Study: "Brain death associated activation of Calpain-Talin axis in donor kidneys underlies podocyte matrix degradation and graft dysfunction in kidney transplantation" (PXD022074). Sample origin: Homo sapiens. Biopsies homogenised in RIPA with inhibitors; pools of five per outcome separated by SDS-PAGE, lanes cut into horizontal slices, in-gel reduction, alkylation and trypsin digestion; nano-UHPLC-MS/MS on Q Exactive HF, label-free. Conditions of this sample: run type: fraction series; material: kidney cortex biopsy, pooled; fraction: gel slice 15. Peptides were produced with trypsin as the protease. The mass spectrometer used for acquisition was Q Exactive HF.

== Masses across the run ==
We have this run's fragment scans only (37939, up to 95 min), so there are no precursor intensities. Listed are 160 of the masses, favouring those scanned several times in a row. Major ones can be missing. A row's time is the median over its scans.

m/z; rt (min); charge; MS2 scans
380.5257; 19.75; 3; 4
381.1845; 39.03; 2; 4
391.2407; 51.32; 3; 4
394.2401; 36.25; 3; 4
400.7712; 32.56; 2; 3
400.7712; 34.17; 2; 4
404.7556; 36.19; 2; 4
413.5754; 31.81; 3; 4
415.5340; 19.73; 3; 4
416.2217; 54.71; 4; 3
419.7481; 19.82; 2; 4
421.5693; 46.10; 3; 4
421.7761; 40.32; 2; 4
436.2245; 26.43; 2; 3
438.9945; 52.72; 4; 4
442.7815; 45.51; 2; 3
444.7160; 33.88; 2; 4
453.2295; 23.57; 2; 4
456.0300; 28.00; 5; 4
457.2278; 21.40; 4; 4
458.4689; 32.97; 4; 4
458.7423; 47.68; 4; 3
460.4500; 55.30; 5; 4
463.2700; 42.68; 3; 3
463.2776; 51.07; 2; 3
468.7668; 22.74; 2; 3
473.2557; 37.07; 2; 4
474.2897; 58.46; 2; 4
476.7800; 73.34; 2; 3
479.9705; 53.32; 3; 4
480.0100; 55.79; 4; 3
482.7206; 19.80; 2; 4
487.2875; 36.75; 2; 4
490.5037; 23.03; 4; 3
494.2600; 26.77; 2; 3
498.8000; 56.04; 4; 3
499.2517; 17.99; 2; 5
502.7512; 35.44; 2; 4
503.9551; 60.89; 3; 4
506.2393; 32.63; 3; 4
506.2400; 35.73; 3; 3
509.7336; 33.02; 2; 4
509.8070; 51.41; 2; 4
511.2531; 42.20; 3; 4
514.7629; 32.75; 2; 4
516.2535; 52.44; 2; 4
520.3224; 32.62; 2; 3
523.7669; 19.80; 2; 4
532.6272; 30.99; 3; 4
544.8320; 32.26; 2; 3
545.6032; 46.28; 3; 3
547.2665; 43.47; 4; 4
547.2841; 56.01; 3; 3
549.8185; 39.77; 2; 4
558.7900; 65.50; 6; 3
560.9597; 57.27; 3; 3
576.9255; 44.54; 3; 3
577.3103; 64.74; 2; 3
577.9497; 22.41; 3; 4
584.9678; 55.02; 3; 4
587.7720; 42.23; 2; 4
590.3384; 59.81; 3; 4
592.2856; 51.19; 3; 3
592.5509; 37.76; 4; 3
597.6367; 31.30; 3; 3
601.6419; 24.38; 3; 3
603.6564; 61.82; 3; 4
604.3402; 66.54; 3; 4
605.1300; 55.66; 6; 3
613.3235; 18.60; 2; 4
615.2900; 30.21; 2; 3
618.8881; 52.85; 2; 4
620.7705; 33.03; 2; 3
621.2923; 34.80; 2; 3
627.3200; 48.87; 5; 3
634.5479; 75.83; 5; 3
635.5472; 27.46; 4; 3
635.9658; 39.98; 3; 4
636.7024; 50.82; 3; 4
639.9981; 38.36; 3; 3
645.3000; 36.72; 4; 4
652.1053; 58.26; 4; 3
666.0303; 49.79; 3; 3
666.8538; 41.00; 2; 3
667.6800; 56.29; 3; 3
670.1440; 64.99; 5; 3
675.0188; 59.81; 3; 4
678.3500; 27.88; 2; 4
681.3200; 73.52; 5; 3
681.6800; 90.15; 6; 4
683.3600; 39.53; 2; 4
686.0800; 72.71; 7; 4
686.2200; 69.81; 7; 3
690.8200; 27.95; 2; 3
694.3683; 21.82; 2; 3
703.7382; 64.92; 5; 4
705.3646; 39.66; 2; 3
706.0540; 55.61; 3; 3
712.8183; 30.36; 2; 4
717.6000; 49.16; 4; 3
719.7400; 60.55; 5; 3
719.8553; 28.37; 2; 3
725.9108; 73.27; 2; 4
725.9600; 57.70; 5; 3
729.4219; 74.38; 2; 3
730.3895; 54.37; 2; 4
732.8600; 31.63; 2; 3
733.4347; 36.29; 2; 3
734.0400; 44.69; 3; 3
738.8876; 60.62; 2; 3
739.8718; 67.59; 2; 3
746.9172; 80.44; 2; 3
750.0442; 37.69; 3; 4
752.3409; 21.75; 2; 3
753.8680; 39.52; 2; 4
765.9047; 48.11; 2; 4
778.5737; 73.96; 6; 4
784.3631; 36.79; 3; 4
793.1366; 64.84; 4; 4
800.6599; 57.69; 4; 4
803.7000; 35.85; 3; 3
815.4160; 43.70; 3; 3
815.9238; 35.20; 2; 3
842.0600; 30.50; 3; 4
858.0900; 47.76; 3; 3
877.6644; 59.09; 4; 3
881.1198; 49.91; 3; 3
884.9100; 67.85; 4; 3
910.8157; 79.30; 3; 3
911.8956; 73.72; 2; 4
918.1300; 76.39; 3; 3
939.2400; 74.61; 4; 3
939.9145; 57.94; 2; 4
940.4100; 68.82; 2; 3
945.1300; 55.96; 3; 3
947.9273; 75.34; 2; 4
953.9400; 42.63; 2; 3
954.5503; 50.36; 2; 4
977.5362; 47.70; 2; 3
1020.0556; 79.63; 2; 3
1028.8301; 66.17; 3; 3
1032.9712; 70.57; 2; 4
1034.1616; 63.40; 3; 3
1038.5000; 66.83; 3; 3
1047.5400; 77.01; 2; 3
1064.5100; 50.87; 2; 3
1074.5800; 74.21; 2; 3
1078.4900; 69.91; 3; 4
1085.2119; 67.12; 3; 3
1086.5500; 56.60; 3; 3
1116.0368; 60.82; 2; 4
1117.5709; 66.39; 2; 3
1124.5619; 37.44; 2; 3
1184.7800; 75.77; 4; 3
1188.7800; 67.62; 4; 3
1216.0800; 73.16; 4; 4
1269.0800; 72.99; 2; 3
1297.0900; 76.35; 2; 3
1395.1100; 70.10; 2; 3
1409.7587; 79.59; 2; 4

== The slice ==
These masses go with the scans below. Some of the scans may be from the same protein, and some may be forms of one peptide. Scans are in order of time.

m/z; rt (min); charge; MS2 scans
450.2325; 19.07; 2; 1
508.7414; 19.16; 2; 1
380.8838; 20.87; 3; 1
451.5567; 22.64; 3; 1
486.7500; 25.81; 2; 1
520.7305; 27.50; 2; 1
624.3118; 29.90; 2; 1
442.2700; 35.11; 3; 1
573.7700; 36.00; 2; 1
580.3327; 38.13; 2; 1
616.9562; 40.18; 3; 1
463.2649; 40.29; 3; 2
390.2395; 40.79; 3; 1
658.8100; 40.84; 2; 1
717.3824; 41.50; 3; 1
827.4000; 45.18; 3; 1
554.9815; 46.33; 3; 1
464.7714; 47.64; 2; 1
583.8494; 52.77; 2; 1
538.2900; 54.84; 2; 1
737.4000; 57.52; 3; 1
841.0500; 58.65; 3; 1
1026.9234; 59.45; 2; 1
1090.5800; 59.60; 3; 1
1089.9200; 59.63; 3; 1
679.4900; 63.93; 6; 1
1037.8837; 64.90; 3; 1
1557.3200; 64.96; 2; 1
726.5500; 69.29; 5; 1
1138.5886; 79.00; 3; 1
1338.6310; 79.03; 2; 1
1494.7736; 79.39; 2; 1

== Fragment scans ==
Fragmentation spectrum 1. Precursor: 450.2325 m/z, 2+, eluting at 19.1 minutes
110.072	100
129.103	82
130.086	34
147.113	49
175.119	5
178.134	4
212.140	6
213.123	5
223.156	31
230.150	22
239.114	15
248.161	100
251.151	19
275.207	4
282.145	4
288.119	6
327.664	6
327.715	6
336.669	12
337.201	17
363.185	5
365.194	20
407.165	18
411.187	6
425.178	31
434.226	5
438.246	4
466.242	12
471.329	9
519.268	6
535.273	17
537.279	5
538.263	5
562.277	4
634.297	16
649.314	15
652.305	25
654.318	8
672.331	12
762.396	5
Candidate peptides:
#1 GGIHTADTK	0.99
From: RNA 3'-terminal phosphate cyclase (RTCA, O00442)
Marked peaks: 110.07 [imm. H], 129.10 [y1-18], 130.09 [y1-17], 147.11 [y1], 223.16 [internal IH-28], 230.15 [y2-18], 239.11 [internal HT], 248.16 [y2], 251.15 [internal IH], 288.12 [internal TAD], 327.66 [y6-18(2+)], 336.67 [y6(2+)], 337.20 [a4], 363.19 [y3], 365.19 [b4], 425.18 [internal HTAD], 434.23 [y4], 438.25 [a5], 466.24 [b5], 519.27 [b6-18], 535.27 [y5], 537.28 [b6], 634.30 [b7-18], 652.31 [b7], 654.32 [y6-18], 672.33 [y6]

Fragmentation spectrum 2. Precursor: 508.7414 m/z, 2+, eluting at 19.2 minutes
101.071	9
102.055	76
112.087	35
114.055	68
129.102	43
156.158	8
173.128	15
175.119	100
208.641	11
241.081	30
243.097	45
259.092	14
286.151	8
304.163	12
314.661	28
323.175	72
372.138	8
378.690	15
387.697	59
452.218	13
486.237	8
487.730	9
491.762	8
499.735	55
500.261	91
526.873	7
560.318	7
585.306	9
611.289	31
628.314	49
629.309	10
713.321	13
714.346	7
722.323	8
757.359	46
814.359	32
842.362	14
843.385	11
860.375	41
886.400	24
Candidate peptides:
#1 [Acetyl]-AEEQGRER	0.99
From: Alpha-1,3/1,6-mannosyltransferase ALG2 (ALG2, Q9H553)
Marked peaks: 101.07 [imm. Q], 102.06 [imm. E], 112.09 [imm. R-17], 114.06 [b1], 175.12 [y1], 241.08 [internal EE-18], 243.10 [b2], 259.09 [internal EE], 286.15 [y2-18], 304.16 [y2], 314.66 [y5-17(2+)], 323.18 [y5(2+)], 372.14 [b3], 378.69 [y6-18(2+)], 387.70 [y6(2+)], 452.22 [y7(2+)], 499.74 [precursor-18(2+)], 500.26 [y4-17], 628.31 [y5-17], 713.32 [b6], 757.36 [y6-17], 842.36 [b7], 886.40 [y7-17]

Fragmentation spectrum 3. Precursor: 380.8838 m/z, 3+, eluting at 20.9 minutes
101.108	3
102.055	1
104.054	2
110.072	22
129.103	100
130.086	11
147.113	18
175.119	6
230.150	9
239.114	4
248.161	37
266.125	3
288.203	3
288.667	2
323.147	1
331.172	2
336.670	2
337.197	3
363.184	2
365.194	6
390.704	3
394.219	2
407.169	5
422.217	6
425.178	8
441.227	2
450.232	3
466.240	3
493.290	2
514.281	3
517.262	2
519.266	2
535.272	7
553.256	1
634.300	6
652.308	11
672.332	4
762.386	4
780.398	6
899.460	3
Compared with scan 1, this peptide measures about 241.18 Da heavier. The peaks in common include that scan's y1, y2, y3, y5, y6 and y6(2+).
Candidate peptides:
#1 IKGGIHTADTK	0.99
From: RNA 3'-terminal phosphate cyclase (RTCA, O00442)
Marked peaks: 101.11 [imm. K], 110.07 [imm. H], 129.10 [y1-18], 130.09 [y1-17], 147.11 [y1], 230.15 [y2-18], 248.16 [y2], 336.67 [y6(2+)], 363.18 [y3], 365.19 [internal GGIH], 425.18 [internal HTAD], 441.23 [y9-18(2+)], 450.23 [y9(2+)], 514.28 [y10(2+)], 517.26 [y5-18], 535.27 [y5], 672.33 [y6], 899.46 [y9]

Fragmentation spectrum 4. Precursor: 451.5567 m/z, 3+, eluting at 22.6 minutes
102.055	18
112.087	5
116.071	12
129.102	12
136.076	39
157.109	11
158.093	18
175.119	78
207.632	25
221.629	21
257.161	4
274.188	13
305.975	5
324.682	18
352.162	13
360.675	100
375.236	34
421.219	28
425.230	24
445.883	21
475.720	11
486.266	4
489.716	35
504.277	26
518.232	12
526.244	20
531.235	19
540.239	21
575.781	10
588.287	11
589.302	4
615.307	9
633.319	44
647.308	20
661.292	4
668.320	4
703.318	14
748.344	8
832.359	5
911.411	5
Candidate peptides:
#1 RREYDEETVR	0.99
From: NAD kinase 2, mitochondrial (NADK2, Q4G0N4)
Marked peaks: 102.06 [imm. E], 112.09 [imm. R-17], 136.08 [imm. Y], 157.11 [b2(2+)], 158.09 [y1-17], 175.12 [y1], 221.63 [b3(2+)], 257.16 [y2-17], 274.19 [y2], 352.16 [b5-17(2+)], 360.68 [b5(2+)], 375.24 [y3], 425.23 [b3-17], 445.88 [precursor-17(3+)], 486.27 [y4-18], 489.72 [b7(2+)], 504.28 [y4], 531.24 [b8-18(2+)], 540.24 [b8(2+)], 588.29 [b4-17], 615.31 [y5-18], 633.32 [y5], 703.32 [b5-17], 748.34 [y6], 832.36 [b6-17], 911.41 [y7]

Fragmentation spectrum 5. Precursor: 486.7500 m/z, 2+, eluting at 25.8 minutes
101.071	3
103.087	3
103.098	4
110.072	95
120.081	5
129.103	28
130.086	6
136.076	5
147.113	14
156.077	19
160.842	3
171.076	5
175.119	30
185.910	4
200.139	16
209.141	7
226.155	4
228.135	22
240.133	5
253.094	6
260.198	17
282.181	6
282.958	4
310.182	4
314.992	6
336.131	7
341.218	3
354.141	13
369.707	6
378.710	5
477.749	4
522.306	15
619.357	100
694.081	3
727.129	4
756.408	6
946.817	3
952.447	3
Candidate peptides:
#1 TDHPALYR	0.95
From: Mitochondrial tRNA-specific 2-thiouridylase 1 (TRMU, O75648)
Marked peaks: 110.07 [imm. H], 136.08 [imm. Y], 175.12 [y1], 253.09 [internal DH], 282.18 [internal PAL], 310.18 [y5(2+)], 336.13 [b3-18], 354.14 [b3], 378.71 [y6(2+)], 477.75 [precursor-18(2+)], 522.31 [y4], 619.36 [y5], 756.41 [y6]

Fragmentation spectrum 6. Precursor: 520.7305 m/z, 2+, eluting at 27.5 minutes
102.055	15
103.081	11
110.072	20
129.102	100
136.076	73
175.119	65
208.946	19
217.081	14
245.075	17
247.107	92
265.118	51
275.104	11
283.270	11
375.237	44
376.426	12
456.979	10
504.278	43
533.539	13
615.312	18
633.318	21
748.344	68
Compared with scan 4, this peptide measures about 312.20 Da lighter. The peaks in common include scan 4's y1, y3, y4, y5 and y6.
Candidate peptides:
#1 EYDEETVR	0.99
From: NAD kinase 2, mitochondrial (NADK2, Q4G0N4)
Marked peaks: 102.06 [a1], 136.08 [imm. Y], 175.12 [y1], 217.08 [internal DE-28], 245.08 [internal DE], 265.12 [a2], 275.10 [b2-18], 375.24 [y3], 504.28 [y4], 615.31 [y5-18], 633.32 [y5], 748.34 [y6]

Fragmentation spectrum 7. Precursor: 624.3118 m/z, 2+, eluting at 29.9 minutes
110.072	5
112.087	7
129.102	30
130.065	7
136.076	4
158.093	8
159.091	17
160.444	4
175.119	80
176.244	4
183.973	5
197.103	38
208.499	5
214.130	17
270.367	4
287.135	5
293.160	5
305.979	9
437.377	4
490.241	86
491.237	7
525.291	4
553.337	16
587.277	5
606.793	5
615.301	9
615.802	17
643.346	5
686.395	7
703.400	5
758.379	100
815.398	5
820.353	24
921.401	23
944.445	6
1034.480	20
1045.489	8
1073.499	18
Candidate peptides:
#1 GRLTSQDWER	0.99
From: Alpha-1,3/1,6-mannosyltransferase ALG2 (ALG2, Q9H553)
Marked peaks: 112.09 [imm. R-17], 158.09 [y1-17], 159.09 [imm. W], 175.12 [y1], 197.10 [b2-17], 214.13 [b2], 287.14 [y2-17], 490.24 [y3], 587.28 [y9-17(2+)], 615.30 [precursor-18(2+)], 615.80 [precursor-17(2+)], 643.35 [b6], 758.38 [b7], 820.35 [y6], 921.40 [y7], 944.45 [b8], 1034.48 [y8], 1073.50 [b9]

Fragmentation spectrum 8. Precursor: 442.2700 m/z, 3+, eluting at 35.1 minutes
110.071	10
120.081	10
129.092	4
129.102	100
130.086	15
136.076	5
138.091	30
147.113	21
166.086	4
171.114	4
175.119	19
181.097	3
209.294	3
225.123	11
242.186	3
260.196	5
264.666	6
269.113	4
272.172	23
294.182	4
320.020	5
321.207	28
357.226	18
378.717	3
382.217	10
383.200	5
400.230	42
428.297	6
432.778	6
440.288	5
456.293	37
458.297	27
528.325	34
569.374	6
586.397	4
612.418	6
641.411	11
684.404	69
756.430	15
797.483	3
Candidate peptides:
#1 RSLVLDLKQPR	0.90
From: Alpha-methylacyl-CoA racemase (AMACR, Q9UHK6)
Marked peaks: 175.12 [y1], 242.19 [internal LK], 264.67 [y4(2+)], 272.17 [y2], 321.21 [y5(2+)], 357.23 [b3], 378.72 [y6(2+)], 382.22 [y3-18], 383.20 [y3-17], 400.23 [y3], 428.30 [a4], 456.29 [b4], 528.33 [y4], 569.37 [b5], 641.41 [y5], 684.40 [b6], 756.43 [y6], 797.48 [b7]

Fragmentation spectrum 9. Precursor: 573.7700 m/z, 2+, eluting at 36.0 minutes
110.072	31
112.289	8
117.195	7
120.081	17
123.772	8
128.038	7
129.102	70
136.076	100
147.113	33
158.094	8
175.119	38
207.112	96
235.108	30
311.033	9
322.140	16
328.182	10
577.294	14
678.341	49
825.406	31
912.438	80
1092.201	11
Candidate peptides:
#1 SFSFTAETEK	0.90
From: Arf-GAP with Rho-GAP domain, ANK repeat and PH domain-containing protein 2 (ARAP2, Q8WZ64)
Marked peaks: 120.08 [imm. F], 129.10 [y1-18], 147.11 [y1], 207.11 [a2], 235.11 [b2], 322.14 [b3], 678.34 [y6], 825.41 [y7], 912.44 [y8]

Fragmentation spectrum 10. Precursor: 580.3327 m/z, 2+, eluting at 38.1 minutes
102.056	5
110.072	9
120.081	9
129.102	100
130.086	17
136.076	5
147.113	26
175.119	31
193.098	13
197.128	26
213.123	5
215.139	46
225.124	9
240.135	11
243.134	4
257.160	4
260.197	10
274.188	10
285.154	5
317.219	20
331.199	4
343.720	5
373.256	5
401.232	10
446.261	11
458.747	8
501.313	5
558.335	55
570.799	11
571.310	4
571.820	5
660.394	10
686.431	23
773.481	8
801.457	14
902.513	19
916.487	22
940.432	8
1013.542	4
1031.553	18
Candidate peptides:
#1 KEELTLEGIK	0.99
From: Eukaryotic initiation factor 4A-II (EIF4A2, Q14240)
Marked peaks: 102.06 [imm. E], 129.10 [y1-18], 130.09 [y1-17], 147.11 [y1], 240.14 [b2-18], 260.20 [y2], 317.22 [y3], 446.26 [y4], 571.82 [precursor-17(2+)], 660.39 [y6], 773.48 [y7], 902.51 [y8], 1031.55 [y9]

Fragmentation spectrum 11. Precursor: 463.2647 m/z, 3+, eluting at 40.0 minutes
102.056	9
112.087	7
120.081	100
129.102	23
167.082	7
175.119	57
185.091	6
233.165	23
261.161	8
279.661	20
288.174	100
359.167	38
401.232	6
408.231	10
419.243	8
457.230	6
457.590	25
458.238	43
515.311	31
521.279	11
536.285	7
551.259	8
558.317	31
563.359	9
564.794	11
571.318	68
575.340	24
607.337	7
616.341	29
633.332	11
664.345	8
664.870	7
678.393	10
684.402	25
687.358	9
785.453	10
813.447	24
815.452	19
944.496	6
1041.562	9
Candidate peptides:
#1 RSDVLLEPFRR	0.99
From: Alpha-methylacyl-CoA racemase (AMACR, Q9UHK6)
Marked peaks: 102.06 [imm. E], 112.09 [imm. R-17], 120.08 [imm. F], 175.12 [y1], 279.66 [y4-17(2+)], 288.17 [y4(2+)], 359.17 [b3], 401.23 [internal PFR], 457.59 [precursor-17(3+)], 458.24 [b4], 515.31 [y8(2+)], 558.32 [y4-17], 571.32 [b5], 575.34 [y4], 607.34 [b10(2+)], 616.34 [y10(2+)], 684.40 [b6], 687.36 [y5-17], 785.45 [a7], 813.45 [b7]

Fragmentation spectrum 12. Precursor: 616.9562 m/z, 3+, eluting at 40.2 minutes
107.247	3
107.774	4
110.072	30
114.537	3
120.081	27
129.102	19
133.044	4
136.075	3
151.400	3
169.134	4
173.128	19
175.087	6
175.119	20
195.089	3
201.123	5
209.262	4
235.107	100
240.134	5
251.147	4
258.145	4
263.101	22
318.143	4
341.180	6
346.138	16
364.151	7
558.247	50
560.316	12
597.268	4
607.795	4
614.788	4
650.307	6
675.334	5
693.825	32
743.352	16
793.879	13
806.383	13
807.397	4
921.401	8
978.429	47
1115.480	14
Candidate peptides:
#1 DFTVSALHGDMDQKER	0.99
From: Eukaryotic initiation factor 4A-II (EIF4A2, Q14240)
Marked peaks: 110.07 [imm. H], 120.08 [imm. F], 173.13 [internal TV-28], 175.12 [y1], 195.09 [internal HG], 201.12 [internal TV], 235.11 [a2], 240.13 [internal KE-18], 251.15 [internal LH], 258.15 [internal KE], 263.10 [b2], 346.14 [b3-18], 364.15 [b3], 558.25 [y9(2+)], 560.32 [y4], 614.79 [y10(2+)], 650.31 [y11(2+)], 675.33 [y5], 693.83 [y12(2+)], 743.35 [y13(2+)], 793.88 [y14(2+)], 806.38 [y6], 921.40 [y7], 978.43 [y8], 1115.48 [y9]

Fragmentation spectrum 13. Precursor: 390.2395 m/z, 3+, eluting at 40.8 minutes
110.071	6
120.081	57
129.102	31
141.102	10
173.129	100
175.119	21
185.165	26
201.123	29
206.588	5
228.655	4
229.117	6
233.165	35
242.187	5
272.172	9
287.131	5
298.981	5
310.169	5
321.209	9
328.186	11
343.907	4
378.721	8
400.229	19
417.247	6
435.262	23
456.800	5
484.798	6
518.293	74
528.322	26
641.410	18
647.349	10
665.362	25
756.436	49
Relative to scan 8, the neutral mass is about 156.09 Da lighter. Shared peaks include that scan's y1, y2, y3, y4, y5, y5(2+), y6 and y6(2+).
Candidate peptides:
#1 SLVLDLKQPR	0.99
From: Alpha-methylacyl-CoA racemase (AMACR, Q9UHK6)
Marked peaks: 173.13 [a2], 175.12 [y1], 201.12 [b2], 229.12 [internal LD], 242.19 [internal LK], 272.17 [y2], 321.21 [y5(2+)], 328.19 [internal VLD], 378.72 [y6(2+)], 400.23 [y3], 435.26 [y7(2+)], 484.80 [y8(2+)], 528.32 [y4], 641.41 [y5], 756.44 [y6]

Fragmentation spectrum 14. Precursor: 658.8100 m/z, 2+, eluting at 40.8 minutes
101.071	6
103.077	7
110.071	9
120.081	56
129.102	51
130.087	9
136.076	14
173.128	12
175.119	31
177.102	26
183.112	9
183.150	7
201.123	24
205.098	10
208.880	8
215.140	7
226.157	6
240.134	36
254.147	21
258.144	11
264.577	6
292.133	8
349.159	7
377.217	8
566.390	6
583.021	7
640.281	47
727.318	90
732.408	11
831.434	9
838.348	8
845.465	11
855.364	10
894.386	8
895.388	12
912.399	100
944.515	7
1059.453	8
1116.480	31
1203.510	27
Candidate peptides:
#1 LSGFGQSGSFC[Propionamide]R	0.90
From: Alpha-methylacyl-CoA racemase (AMACR, Q9UHK6)
Marked peaks: 101.07 [imm. Q], 120.08 [imm. F], 173.13 [a2], 175.12 [y1], 183.11 [b2-18], 201.12 [b2], 240.13 [b3-18], 258.14 [b3], 349.16 [y2], 640.28 [y5], 727.32 [y6], 838.35 [y7-17], 855.36 [y7], 894.39 [y8-18], 895.39 [y8-17], 912.40 [y8], 1059.45 [y9], 1116.48 [y10], 1203.51 [y11]

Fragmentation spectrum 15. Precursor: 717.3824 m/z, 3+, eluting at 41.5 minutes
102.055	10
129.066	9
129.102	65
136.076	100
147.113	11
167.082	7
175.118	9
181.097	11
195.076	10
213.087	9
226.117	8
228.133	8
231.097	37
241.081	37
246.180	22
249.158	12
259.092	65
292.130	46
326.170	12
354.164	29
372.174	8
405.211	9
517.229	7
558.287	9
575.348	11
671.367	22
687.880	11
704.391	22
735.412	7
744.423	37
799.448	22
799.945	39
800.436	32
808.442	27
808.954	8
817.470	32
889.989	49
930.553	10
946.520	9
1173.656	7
Candidate peptides:
#1 EEIYQLNSDKIIESNKVK	0.99
From: Alpha-methylacyl-CoA racemase (AMACR, Q9UHK6)
Marked peaks: 102.06 [a1], 129.10 [y1-18], 136.08 [imm. Y], 147.11 [y1], 228.13 [internal LN], 231.10 [a2], 241.08 [b2-18], 246.18 [y2], 259.09 [b2], 292.13 [internal YQ], 354.16 [b3-18], 372.17 [b3], 405.21 [internal IYQ], 517.23 [b4-18], 575.35 [y5], 687.88 [y12(2+)], 704.39 [y6], 735.41 [y13-18(2+)], 744.42 [y13(2+)], 799.45 [y14-18(2+)], 799.95 [y14-17(2+)], 800.44 [y7-17], 808.44 [y14(2+)], 817.47 [y7], 889.99 [y15(2+)], 930.55 [y8], 946.52 [y16(2+)]

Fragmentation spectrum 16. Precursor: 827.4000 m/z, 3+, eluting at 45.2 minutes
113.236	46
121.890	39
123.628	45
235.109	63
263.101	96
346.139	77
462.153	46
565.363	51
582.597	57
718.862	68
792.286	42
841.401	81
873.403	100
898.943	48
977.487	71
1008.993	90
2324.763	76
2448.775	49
Candidate peptides:
#1 DFTVSALHGDMDQKERDVIM[Oxidation]R as its M+1 isotope	0.35
#2 DFTVSALHGDM[Oxidation]DQKERDVIMR as its M+1 isotope	0.25
From: Eukaryotic initiation factor 4A-II (EIF4A2, Q14240), if the peptide is right
Marked peaks for the first candidate: 235.11 [a2], 263.10 [b2], 346.14 [b3-18], 718.86 [y11(2+)], 873.40 [y14(2+)], 1008.99 [y17(2+)]

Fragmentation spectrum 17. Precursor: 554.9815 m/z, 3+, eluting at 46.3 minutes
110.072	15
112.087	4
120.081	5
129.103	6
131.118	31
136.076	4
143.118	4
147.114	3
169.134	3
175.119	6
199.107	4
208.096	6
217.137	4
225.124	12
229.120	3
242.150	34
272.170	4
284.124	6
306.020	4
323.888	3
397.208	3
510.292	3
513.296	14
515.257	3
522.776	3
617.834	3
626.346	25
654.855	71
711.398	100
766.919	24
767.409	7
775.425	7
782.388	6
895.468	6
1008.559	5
Candidate peptides:
#1 LQLGPEILQRENPR	0.99
From: Alpha-methylacyl-CoA racemase (AMACR, Q9UHK6)
Marked peaks: 112.09 [imm. R-17], 175.12 [y1], 225.12 [b2-17], 242.15 [b2], 272.17 [y2], 284.12 [internal GPE], 397.21 [internal LGPE], 513.30 [y8(2+)], 515.26 [y4], 617.83 [y10-17(2+)], 626.35 [y10(2+)], 654.86 [y11(2+)], 711.40 [y12(2+)], 766.92 [y13-17(2+)], 775.43 [y13(2+)], 782.39 [y6-17], 895.47 [y7-17], 1008.56 [y8-17]

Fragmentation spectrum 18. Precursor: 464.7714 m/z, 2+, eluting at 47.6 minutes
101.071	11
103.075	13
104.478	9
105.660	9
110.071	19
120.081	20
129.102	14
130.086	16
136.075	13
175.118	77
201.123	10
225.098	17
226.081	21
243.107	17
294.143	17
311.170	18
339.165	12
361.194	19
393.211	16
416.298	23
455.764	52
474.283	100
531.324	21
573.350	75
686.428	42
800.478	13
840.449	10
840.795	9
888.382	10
Candidate peptides:
#1 QNIVLWR	0.99
From: Vacuole membrane protein 1 (VMP1, Q96GC9)
Marked peaks: 101.07 [a1], 175.12 [y1], 225.10 [b2-18], 226.08 [b2-17], 243.11 [b2], 339.17 [b3-17], 361.19 [y2], 455.76 [precursor-18(2+)], 474.28 [y3], 573.35 [y4], 686.43 [y5], 800.48 [y6]

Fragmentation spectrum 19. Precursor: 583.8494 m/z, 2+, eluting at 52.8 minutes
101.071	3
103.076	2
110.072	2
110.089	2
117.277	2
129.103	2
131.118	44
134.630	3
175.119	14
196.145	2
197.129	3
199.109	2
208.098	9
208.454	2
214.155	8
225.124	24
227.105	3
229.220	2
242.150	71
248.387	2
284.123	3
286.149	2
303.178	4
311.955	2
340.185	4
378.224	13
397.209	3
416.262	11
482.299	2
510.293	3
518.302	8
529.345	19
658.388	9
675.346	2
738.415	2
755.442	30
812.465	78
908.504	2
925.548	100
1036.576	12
Against scan 17, the neutral mass is about 496.24 Da lighter. Shared peaks include scan 17's b2 and y1. Moved by the same mass, divided by the ion's charge: scan 17's y10(2+) to 378.22 (y6(2+) here).
Candidate peptides:
#1 LQLGPEILQR	0.99
From: Alpha-methylacyl-CoA racemase (AMACR, Q9UHK6)
Marked peaks: 101.07 [imm. Q], 175.12 [y1], 199.11 [internal PE-28], 214.16 [a2], 225.12 [b2-17], 227.11 [internal PE], 242.15 [b2], 284.12 [internal GPE], 286.15 [y2-17], 303.18 [y2], 340.19 [internal PEI], 378.22 [y6(2+)], 397.21 [internal LGPE], 416.26 [y3], 518.30 [y9-18(2+)], 529.35 [y4], 658.39 [y5], 738.42 [y6-17], 755.44 [y6], 812.47 [y7], 925.55 [y8], 1036.58 [y9-17]

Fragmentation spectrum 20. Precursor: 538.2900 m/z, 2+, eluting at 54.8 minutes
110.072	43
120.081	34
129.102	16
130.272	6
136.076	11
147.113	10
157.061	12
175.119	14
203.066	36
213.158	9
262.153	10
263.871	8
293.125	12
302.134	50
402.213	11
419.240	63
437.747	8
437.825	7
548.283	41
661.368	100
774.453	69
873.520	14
Candidate peptides:
#1 SDVLLEPFR	0.90
From: Alpha-methylacyl-CoA racemase (AMACR, Q9UHK6)
Marked peaks: 120.08 [imm. F], 175.12 [y1], 203.07 [b2], 213.16 [internal VL], 302.13 [b3], 402.21 [y3-17], 419.24 [y3], 548.28 [y4], 661.37 [y5], 774.45 [y6], 873.52 [y7]

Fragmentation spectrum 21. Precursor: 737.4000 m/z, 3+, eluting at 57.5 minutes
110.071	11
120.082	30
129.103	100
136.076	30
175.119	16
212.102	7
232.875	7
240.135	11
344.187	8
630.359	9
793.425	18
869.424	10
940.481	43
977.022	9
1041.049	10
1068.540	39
Candidate peptides:
#1 KEELTLEGIKQFYINVER as its M+1 isotope	0.90
From: Eukaryotic initiation factor 4A-II (EIF4A2, Q14240)
Marked peaks: 120.08 [imm. F], 136.08 [imm. Y], 175.12 [y1], 240.14 [b2-18], 630.36 [y5], 793.43 [y6], 940.48 [y7], 1041.05 [y17(2+)], 1068.54 [y8]

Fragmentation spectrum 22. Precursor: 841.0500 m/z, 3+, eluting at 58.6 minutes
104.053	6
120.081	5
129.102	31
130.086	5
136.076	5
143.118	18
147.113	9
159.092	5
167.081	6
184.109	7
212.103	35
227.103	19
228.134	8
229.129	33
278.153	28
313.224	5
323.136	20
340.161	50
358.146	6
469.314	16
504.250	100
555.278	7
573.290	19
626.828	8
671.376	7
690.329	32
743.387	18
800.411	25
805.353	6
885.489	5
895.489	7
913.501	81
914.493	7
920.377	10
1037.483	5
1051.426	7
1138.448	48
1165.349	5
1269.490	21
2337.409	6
Candidate peptides:
#1 GLGLKSDELPNQMSMDDWPEMK	0.99
From: Alpha-methylacyl-CoA racemase (AMACR, Q9UHK6)
Marked peaks: 104.05 [imm. M], 129.10 [y1-18], 130.09 [y1-17], 143.12 [a2], 147.11 [y1], 159.09 [imm. W], 184.11 [internal PN-28], 212.10 [internal PN], 227.10 [internal PE], 228.13 [b3], 278.15 [y2], 340.16 [internal PNQ], 358.15 [internal PEM], 469.31 [b5], 504.25 [y4], 626.83 [b12(2+)], 671.38 [b7], 690.33 [y5], 800.41 [b8], 805.35 [y6], 895.49 [b9-18], 913.50 [b9], 920.38 [y7], 1051.43 [y8], 1138.45 [y9], 1269.49 [y10]

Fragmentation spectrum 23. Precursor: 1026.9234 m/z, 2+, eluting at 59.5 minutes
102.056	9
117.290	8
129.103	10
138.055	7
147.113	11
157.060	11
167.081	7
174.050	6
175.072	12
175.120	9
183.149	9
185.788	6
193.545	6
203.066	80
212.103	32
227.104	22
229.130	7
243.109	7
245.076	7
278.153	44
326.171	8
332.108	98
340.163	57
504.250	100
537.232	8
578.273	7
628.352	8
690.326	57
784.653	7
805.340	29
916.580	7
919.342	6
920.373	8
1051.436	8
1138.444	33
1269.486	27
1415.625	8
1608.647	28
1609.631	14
Relative to scan 22, this peptide measures about 468.30 Da lighter. Shared peaks include scan 22's y2, y4, y5, y6, y7, y8, y9 and y10. Moved by the same mass: that scan's b8 to 332.11 (b3 here).
Candidate peptides:
#1 SDELPNQMSMDDWPEMK	0.99
From: Alpha-methylacyl-CoA racemase (AMACR, Q9UHK6)
Marked peaks: 102.06 [imm. E], 129.10 [y1-18], 147.11 [y1], 175.07 [a2], 203.07 [b2], 212.10 [internal PN], 227.10 [internal PE], 243.11 [internal NQ], 245.08 [internal DE], 278.15 [y2], 332.11 [b3], 340.16 [internal PNQ], 504.25 [y4], 690.33 [y5], 805.34 [y6], 920.37 [y7], 1051.44 [y8], 1138.44 [y9], 1269.49 [y10], 1608.65 [y13]

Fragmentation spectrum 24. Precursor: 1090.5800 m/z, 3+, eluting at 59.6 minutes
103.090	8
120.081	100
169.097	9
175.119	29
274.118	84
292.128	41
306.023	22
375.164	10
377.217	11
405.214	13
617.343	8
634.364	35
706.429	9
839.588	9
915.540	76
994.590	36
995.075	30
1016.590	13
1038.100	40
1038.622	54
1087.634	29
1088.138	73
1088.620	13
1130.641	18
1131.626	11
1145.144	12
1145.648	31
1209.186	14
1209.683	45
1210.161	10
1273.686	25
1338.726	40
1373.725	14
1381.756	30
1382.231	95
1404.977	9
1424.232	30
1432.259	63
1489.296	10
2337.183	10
Candidate peptides:
#1 GSFITSEEQDVSPRPAPLLLNTPAIPSFKR as its M+2 isotope	0.70
#2 GSFITSEEQ[Deamidated]DVSPRPAPLLLNTPAIPSFKR as its M+1 isotope	0.20
From: Alpha-methylacyl-CoA racemase (AMACR, Q9UHK6)
Marked peaks for the first candidate: 120.08 [imm. F], 169.10 [internal PA], 175.12 [y1], 274.12 [b3-18], 292.13 [b3], 377.22 [a4], 405.21 [b4], 617.34 [y5-17], 634.36 [y5], 915.54 [y8], 994.59 [y18(2+)], 1016.59 [y9], 1038.10 [y19(2+)], 1087.63 [y20(2+)], 1088.14 [y20(2+) iso1], 1130.64 [y10], 1145.14 [y21(2+)], 1145.65 [y21(2+) iso1], 1209.19 [y22(2+)], 1209.68 [y22(2+) iso1], 1273.69 [y23(2+)], 1381.76 [y25(2+)], 1432.26 [y26(2+)]

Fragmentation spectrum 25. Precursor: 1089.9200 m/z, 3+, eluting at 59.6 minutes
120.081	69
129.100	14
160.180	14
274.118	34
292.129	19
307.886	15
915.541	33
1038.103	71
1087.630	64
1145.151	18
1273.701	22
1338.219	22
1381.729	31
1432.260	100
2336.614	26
Candidate peptides:
#1 GSFITSEEQDVSPRPAPLLLNTPAIPSFKR	0.90
From: Alpha-methylacyl-CoA racemase (AMACR, Q9UHK6)
Marked peaks: 120.08 [imm. F], 274.12 [b3-18], 292.13 [b3], 915.54 [y8], 1038.10 [y19(2+)], 1087.63 [y20(2+)], 1145.15 [y21(2+)], 1273.70 [y23(2+)], 1338.22 [y24(2+)], 1381.73 [y25(2+)], 1432.26 [y26(2+)]

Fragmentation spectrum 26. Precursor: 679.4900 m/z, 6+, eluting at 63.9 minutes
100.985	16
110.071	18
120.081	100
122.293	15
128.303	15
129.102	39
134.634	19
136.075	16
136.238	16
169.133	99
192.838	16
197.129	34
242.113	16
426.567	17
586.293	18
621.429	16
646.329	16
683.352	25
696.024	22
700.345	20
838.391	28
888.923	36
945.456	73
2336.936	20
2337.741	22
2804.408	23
Candidate peptides:
#1 TKAEWC[Carbamidomethyl]QIFDGTDAC[Carbamidomethyl]VTPVLTFEEVVHHDHNKER as its M+3 isotope	0.55
From: Alpha-methylacyl-CoA racemase (AMACR, Q9UHK6), if the peptide is right
Marked peaks: 110.07 [imm. H], 120.08 [imm. F], 169.13 [internal PV-28], 197.13 [internal PV], 586.29 [y9(2+)], 683.35 [y5], 696.02 [y17(3+)], 700.35 [y11(2+)], 838.39 [y13(2+)], 888.92 [y14(2+)], 945.46 [y15(2+)]

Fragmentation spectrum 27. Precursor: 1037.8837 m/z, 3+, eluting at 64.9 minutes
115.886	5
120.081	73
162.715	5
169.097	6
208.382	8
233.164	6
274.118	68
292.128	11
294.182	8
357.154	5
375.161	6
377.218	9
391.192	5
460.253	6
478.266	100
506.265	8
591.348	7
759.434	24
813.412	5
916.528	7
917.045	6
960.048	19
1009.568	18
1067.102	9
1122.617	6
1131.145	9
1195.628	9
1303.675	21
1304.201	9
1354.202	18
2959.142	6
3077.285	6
Against scan 25, this peptide measures about 156.11 Da lighter. The peaks in common include scan 25's b3. Moved by the same mass, divided by the ion's charge: scan 25's y8 to 759.43 (y7 here), y19(2+) to 960.05 (y18(2+) here), y21(2+) to 1067.10 (y20(2+) here), y25(2+) to 1303.68 (y24(2+) here), y26(2+) to 1354.20 (y25(2+) here).
Candidate peptides:
#1 GSFITSEEQDVSPRPAPLLLNTPAIPSFK	0.90
From: Alpha-methylacyl-CoA racemase (AMACR, Q9UHK6)
Marked peaks: 120.08 [imm. F], 169.10 [internal PA], 274.12 [b3-18], 292.13 [b3], 294.18 [y2], 460.25 [y4-18], 478.27 [y4], 506.27 [b5], 591.35 [y5], 759.43 [y7], 916.53 [y17(2+)], 960.05 [y18(2+)], 1067.10 [y20(2+)], 1122.62 [y21-17(2+)], 1131.15 [y21(2+)], 1303.68 [y24(2+)], 1354.20 [y25(2+)]

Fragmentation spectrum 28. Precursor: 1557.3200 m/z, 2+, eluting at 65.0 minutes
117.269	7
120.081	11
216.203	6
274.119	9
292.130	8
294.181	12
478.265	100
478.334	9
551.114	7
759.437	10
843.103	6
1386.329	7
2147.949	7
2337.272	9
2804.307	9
Candidate peptides:
#1 GSFITSEEQDVSPRPAPLLLNTPAIPSFK as its M+2 isotope	0.40
#2 GSFITSEEQDVSPRPAPLLLN[Deamidated]TPAIPSFK as its M+1 isotope	0.15
From: Alpha-methylacyl-CoA racemase (AMACR, Q9UHK6), if the peptide is right
Marked peaks for the first candidate: 120.08 [imm. F], 274.12 [b3-18], 292.13 [b3], 294.18 [y2], 478.27 [y4], 759.44 [y7]

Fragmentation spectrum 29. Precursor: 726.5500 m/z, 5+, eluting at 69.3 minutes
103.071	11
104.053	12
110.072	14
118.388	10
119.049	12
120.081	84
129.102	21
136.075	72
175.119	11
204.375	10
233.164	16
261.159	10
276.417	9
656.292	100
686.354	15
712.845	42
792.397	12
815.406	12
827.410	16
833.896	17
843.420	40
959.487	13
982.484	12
Candidate peptides:
#1 RDPFIGEHTEEILEEFGFSREEIYQLNSDK as its M+1 isotope	0.50
#2 RDPFIGEHTEEILEEFGFSREEIYQLN[Deamidated]SDK	0.05
From: Alpha-methylacyl-CoA racemase (AMACR, Q9UHK6), if the peptide is right
Marked peaks for the first candidate: 110.07 [imm. H], 120.08 [imm. F], 129.10 [y1-18], 136.08 [imm. Y], 233.16 [internal FI-28], 261.16 [internal FI], 656.29 [b11(2+)], 686.35 [b6], 712.85 [b12(2+)], 815.41 [b7], 833.90 [b14(2+)], 843.42 [y14(2+)]

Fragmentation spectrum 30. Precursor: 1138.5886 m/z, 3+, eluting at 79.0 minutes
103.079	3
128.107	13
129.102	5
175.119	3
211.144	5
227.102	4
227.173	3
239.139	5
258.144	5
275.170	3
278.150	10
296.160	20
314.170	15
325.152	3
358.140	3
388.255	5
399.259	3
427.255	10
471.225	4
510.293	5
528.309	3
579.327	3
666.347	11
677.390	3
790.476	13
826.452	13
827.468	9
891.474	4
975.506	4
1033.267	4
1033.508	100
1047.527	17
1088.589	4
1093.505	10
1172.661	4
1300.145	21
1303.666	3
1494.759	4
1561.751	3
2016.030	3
Candidate peptides:
#1 [Acetyl]-LTGLTSSIPEMILGHLFSQEELSGNSELIQK	0.40
From: Protein NDRG2 (NDRG2, Q9UN36), if the peptide is right
Marked peaks: 128.11 [a1], 129.10 [y1-18], 239.14 [b2-18], 258.14 [y2-17], 275.17 [y2], 296.16 [b3-18], 314.17 [b3], 358.14 [internal PEM], 388.26 [y3], 399.26 [a4], 427.26 [b4], 471.23 [internal IPEM], 510.29 [b5-18], 528.31 [b5], 975.51 [y9], 1088.59 [y10], 1300.15 [y23(2+)], 1561.75 [y14], 2016.03 [y18]

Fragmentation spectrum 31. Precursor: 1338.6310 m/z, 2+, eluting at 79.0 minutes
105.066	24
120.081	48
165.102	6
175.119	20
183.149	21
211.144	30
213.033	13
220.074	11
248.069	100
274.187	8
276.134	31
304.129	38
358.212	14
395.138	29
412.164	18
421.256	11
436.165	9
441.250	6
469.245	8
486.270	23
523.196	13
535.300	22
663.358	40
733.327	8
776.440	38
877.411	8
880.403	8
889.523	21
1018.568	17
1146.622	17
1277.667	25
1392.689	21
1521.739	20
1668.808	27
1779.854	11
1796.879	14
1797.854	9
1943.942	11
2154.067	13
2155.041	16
Candidate peptides:
#1 SC[Carbamidomethyl]FQPLFQFEDMQEIIQNFVR	0.99
From: Protein NDRG2 (NDRG2, Q9UN36)
Marked peaks: 120.08 [imm. F], 175.12 [y1], 183.15 [internal PL-28], 211.14 [internal PL], 220.07 [a2], 248.07 [b2], 274.19 [y2], 276.13 [internal FQ], 358.21 [internal PLF], 395.14 [b3], 421.26 [y3], 436.17 [internal C[Carbamidomethyl]FQ], 486.27 [internal FQPL], 523.20 [b4], 535.30 [y4], 663.36 [y5], 733.33 [b6], 776.44 [y6], 880.40 [b7], 889.52 [y7], 1018.57 [y8], 1146.62 [y9], 1277.67 [y10], 1392.69 [y11], 1521.74 [y12], 1668.81 [y13], 1779.85 [y14-17], 1796.88 [y14], 1943.94 [y15], 2154.07 [y17]

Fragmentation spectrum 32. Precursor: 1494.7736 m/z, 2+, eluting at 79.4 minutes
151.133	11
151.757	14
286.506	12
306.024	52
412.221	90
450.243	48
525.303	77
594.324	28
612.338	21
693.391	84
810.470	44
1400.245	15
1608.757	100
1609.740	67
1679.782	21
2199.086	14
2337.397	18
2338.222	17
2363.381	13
Candidate peptides:
#1 [Acetyl]-ALQGISVVELSGLAPGPFC[Carbamidomethyl]AMVLADFGAR	0.90
From: Alpha-methylacyl-CoA racemase (AMACR, Q9UHK6)
Marked peaks: 412.22 [b4], 450.24 [y4], 525.30 [b5], 594.32 [b6-18], 612.34 [b6], 693.39 [b7-18], 810.47 [b8], 1608.76 [y15], 1679.78 [y16]

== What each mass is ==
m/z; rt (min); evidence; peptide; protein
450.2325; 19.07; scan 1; GGIHTADTK; RTCA
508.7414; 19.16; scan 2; [Acetyl]-AEEQGRER; ALG2
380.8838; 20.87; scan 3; IKGGIHTADTK; RTCA
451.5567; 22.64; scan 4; RREYDEETVR; NADK2
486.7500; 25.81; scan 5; TDHPALYR; TRMU
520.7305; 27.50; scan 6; EYDEETVR; NADK2
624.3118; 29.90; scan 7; GRLTSQDWER; ALG2
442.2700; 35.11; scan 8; RSLVLDLKQPR; AMACR
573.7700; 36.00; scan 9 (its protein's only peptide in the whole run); SFSFTAETEK; ARAP2 (rests on one peptide)
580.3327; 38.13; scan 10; KEELTLEGIK; EIF4A2
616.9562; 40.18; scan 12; DFTVSALHGDMDQKER; EIF4A2
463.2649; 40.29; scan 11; RSDVLLEPFRR; AMACR
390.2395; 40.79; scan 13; SLVLDLKQPR; AMACR
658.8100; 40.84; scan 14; LSGFGQSGSFC[Propionamide]R; AMACR
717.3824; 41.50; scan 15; EEIYQLNSDKIIESNKVK; AMACR
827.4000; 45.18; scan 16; DFTVSALHGDMDQKERDVIM[Oxidation]R as its M+1 isotope (only a guess); EIF4A2, if the peptide is right
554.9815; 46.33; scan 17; LQLGPEILQRENPR; AMACR
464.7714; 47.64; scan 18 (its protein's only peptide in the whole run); QNIVLWR; VMP1 (rests on one peptide)
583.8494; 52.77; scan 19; LQLGPEILQR; AMACR
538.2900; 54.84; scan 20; SDVLLEPFR; AMACR
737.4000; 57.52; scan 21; KEELTLEGIKQFYINVER as its M+1 isotope; EIF4A2
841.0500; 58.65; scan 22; GLGLKSDELPNQMSMDDWPEMK; AMACR
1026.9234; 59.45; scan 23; SDELPNQMSMDDWPEMK; AMACR
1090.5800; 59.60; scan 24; GSFITSEEQDVSPRPAPLLLNTPAIPSFKR as its M+2 isotope (uncertain); AMACR
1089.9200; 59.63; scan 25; GSFITSEEQDVSPRPAPLLLNTPAIPSFKR; AMACR
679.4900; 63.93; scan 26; TKAEWC[Carbamidomethyl]QIFDGTDAC[Carbamidomethyl]VTPVLTFEEVVHHDHNKER as its M+3 isotope (uncertain); AMACR, if the peptide is right
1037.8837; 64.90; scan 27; GSFITSEEQDVSPRPAPLLLNTPAIPSFK; AMACR
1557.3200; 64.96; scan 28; GSFITSEEQDVSPRPAPLLLNTPAIPSFK as its M+2 isotope (only a guess); AMACR, if the peptide is right
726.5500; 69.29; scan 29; RDPFIGEHTEEILEEFGFSREEIYQLNSDK as its M+1 isotope (uncertain); AMACR, if the peptide is right
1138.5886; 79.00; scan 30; [Acetyl]-LTGLTSSIPEMILGHLFSQEELSGNSELIQK (only a guess); NDRG2, if the peptide is right
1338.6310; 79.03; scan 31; SC[Carbamidomethyl]FQPLFQFEDMQEIIQNFVR; NDRG2
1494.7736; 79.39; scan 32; [Acetyl]-ALQGISVVELSGLAPGPFC[Carbamidomethyl]AMVLADFGAR; AMACR

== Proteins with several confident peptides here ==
- Scans 1 and 3: 2 peptides of RNA 3'-terminal phosphate cyclase (RTCA, O00442). These scans cover residues 84-94 of its 366 residues.
- Scans 2 and 7: 2 peptides of Alpha-1,3/1,6-mannosyltransferase ALG2 (ALG2, Q9H553). These scans cover residues 2-9 and 252-261 of its 416 residues.
- Scans 4 and 6: 2 peptides of NAD kinase 2, mitochondrial (NADK2, Q4G0N4). These scans cover residues 141-150 of its 442 residues.
- Scans 8, 11, 13, 14, 15, 17, 19, 20, 22, 23, 24, 25, 27 and 32: 13 peptides of Alpha-methylacyl-CoA racemase (AMACR, Q9UHK6). These scans cover residues 2-30, 51-61, 72-82, 88-101, 107-118, 247-268, 313-342 and 362-379 of its 382 residues. Scans 26, 28 and 29 may belong here too.
- Scans 10, 12 and 21: 3 peptides of Eukaryotic initiation factor 4A-II (EIF4A2, Q14240). These scans cover residues 239-256 and 297-312 of its 407 residues. Scan 16 may belong here too.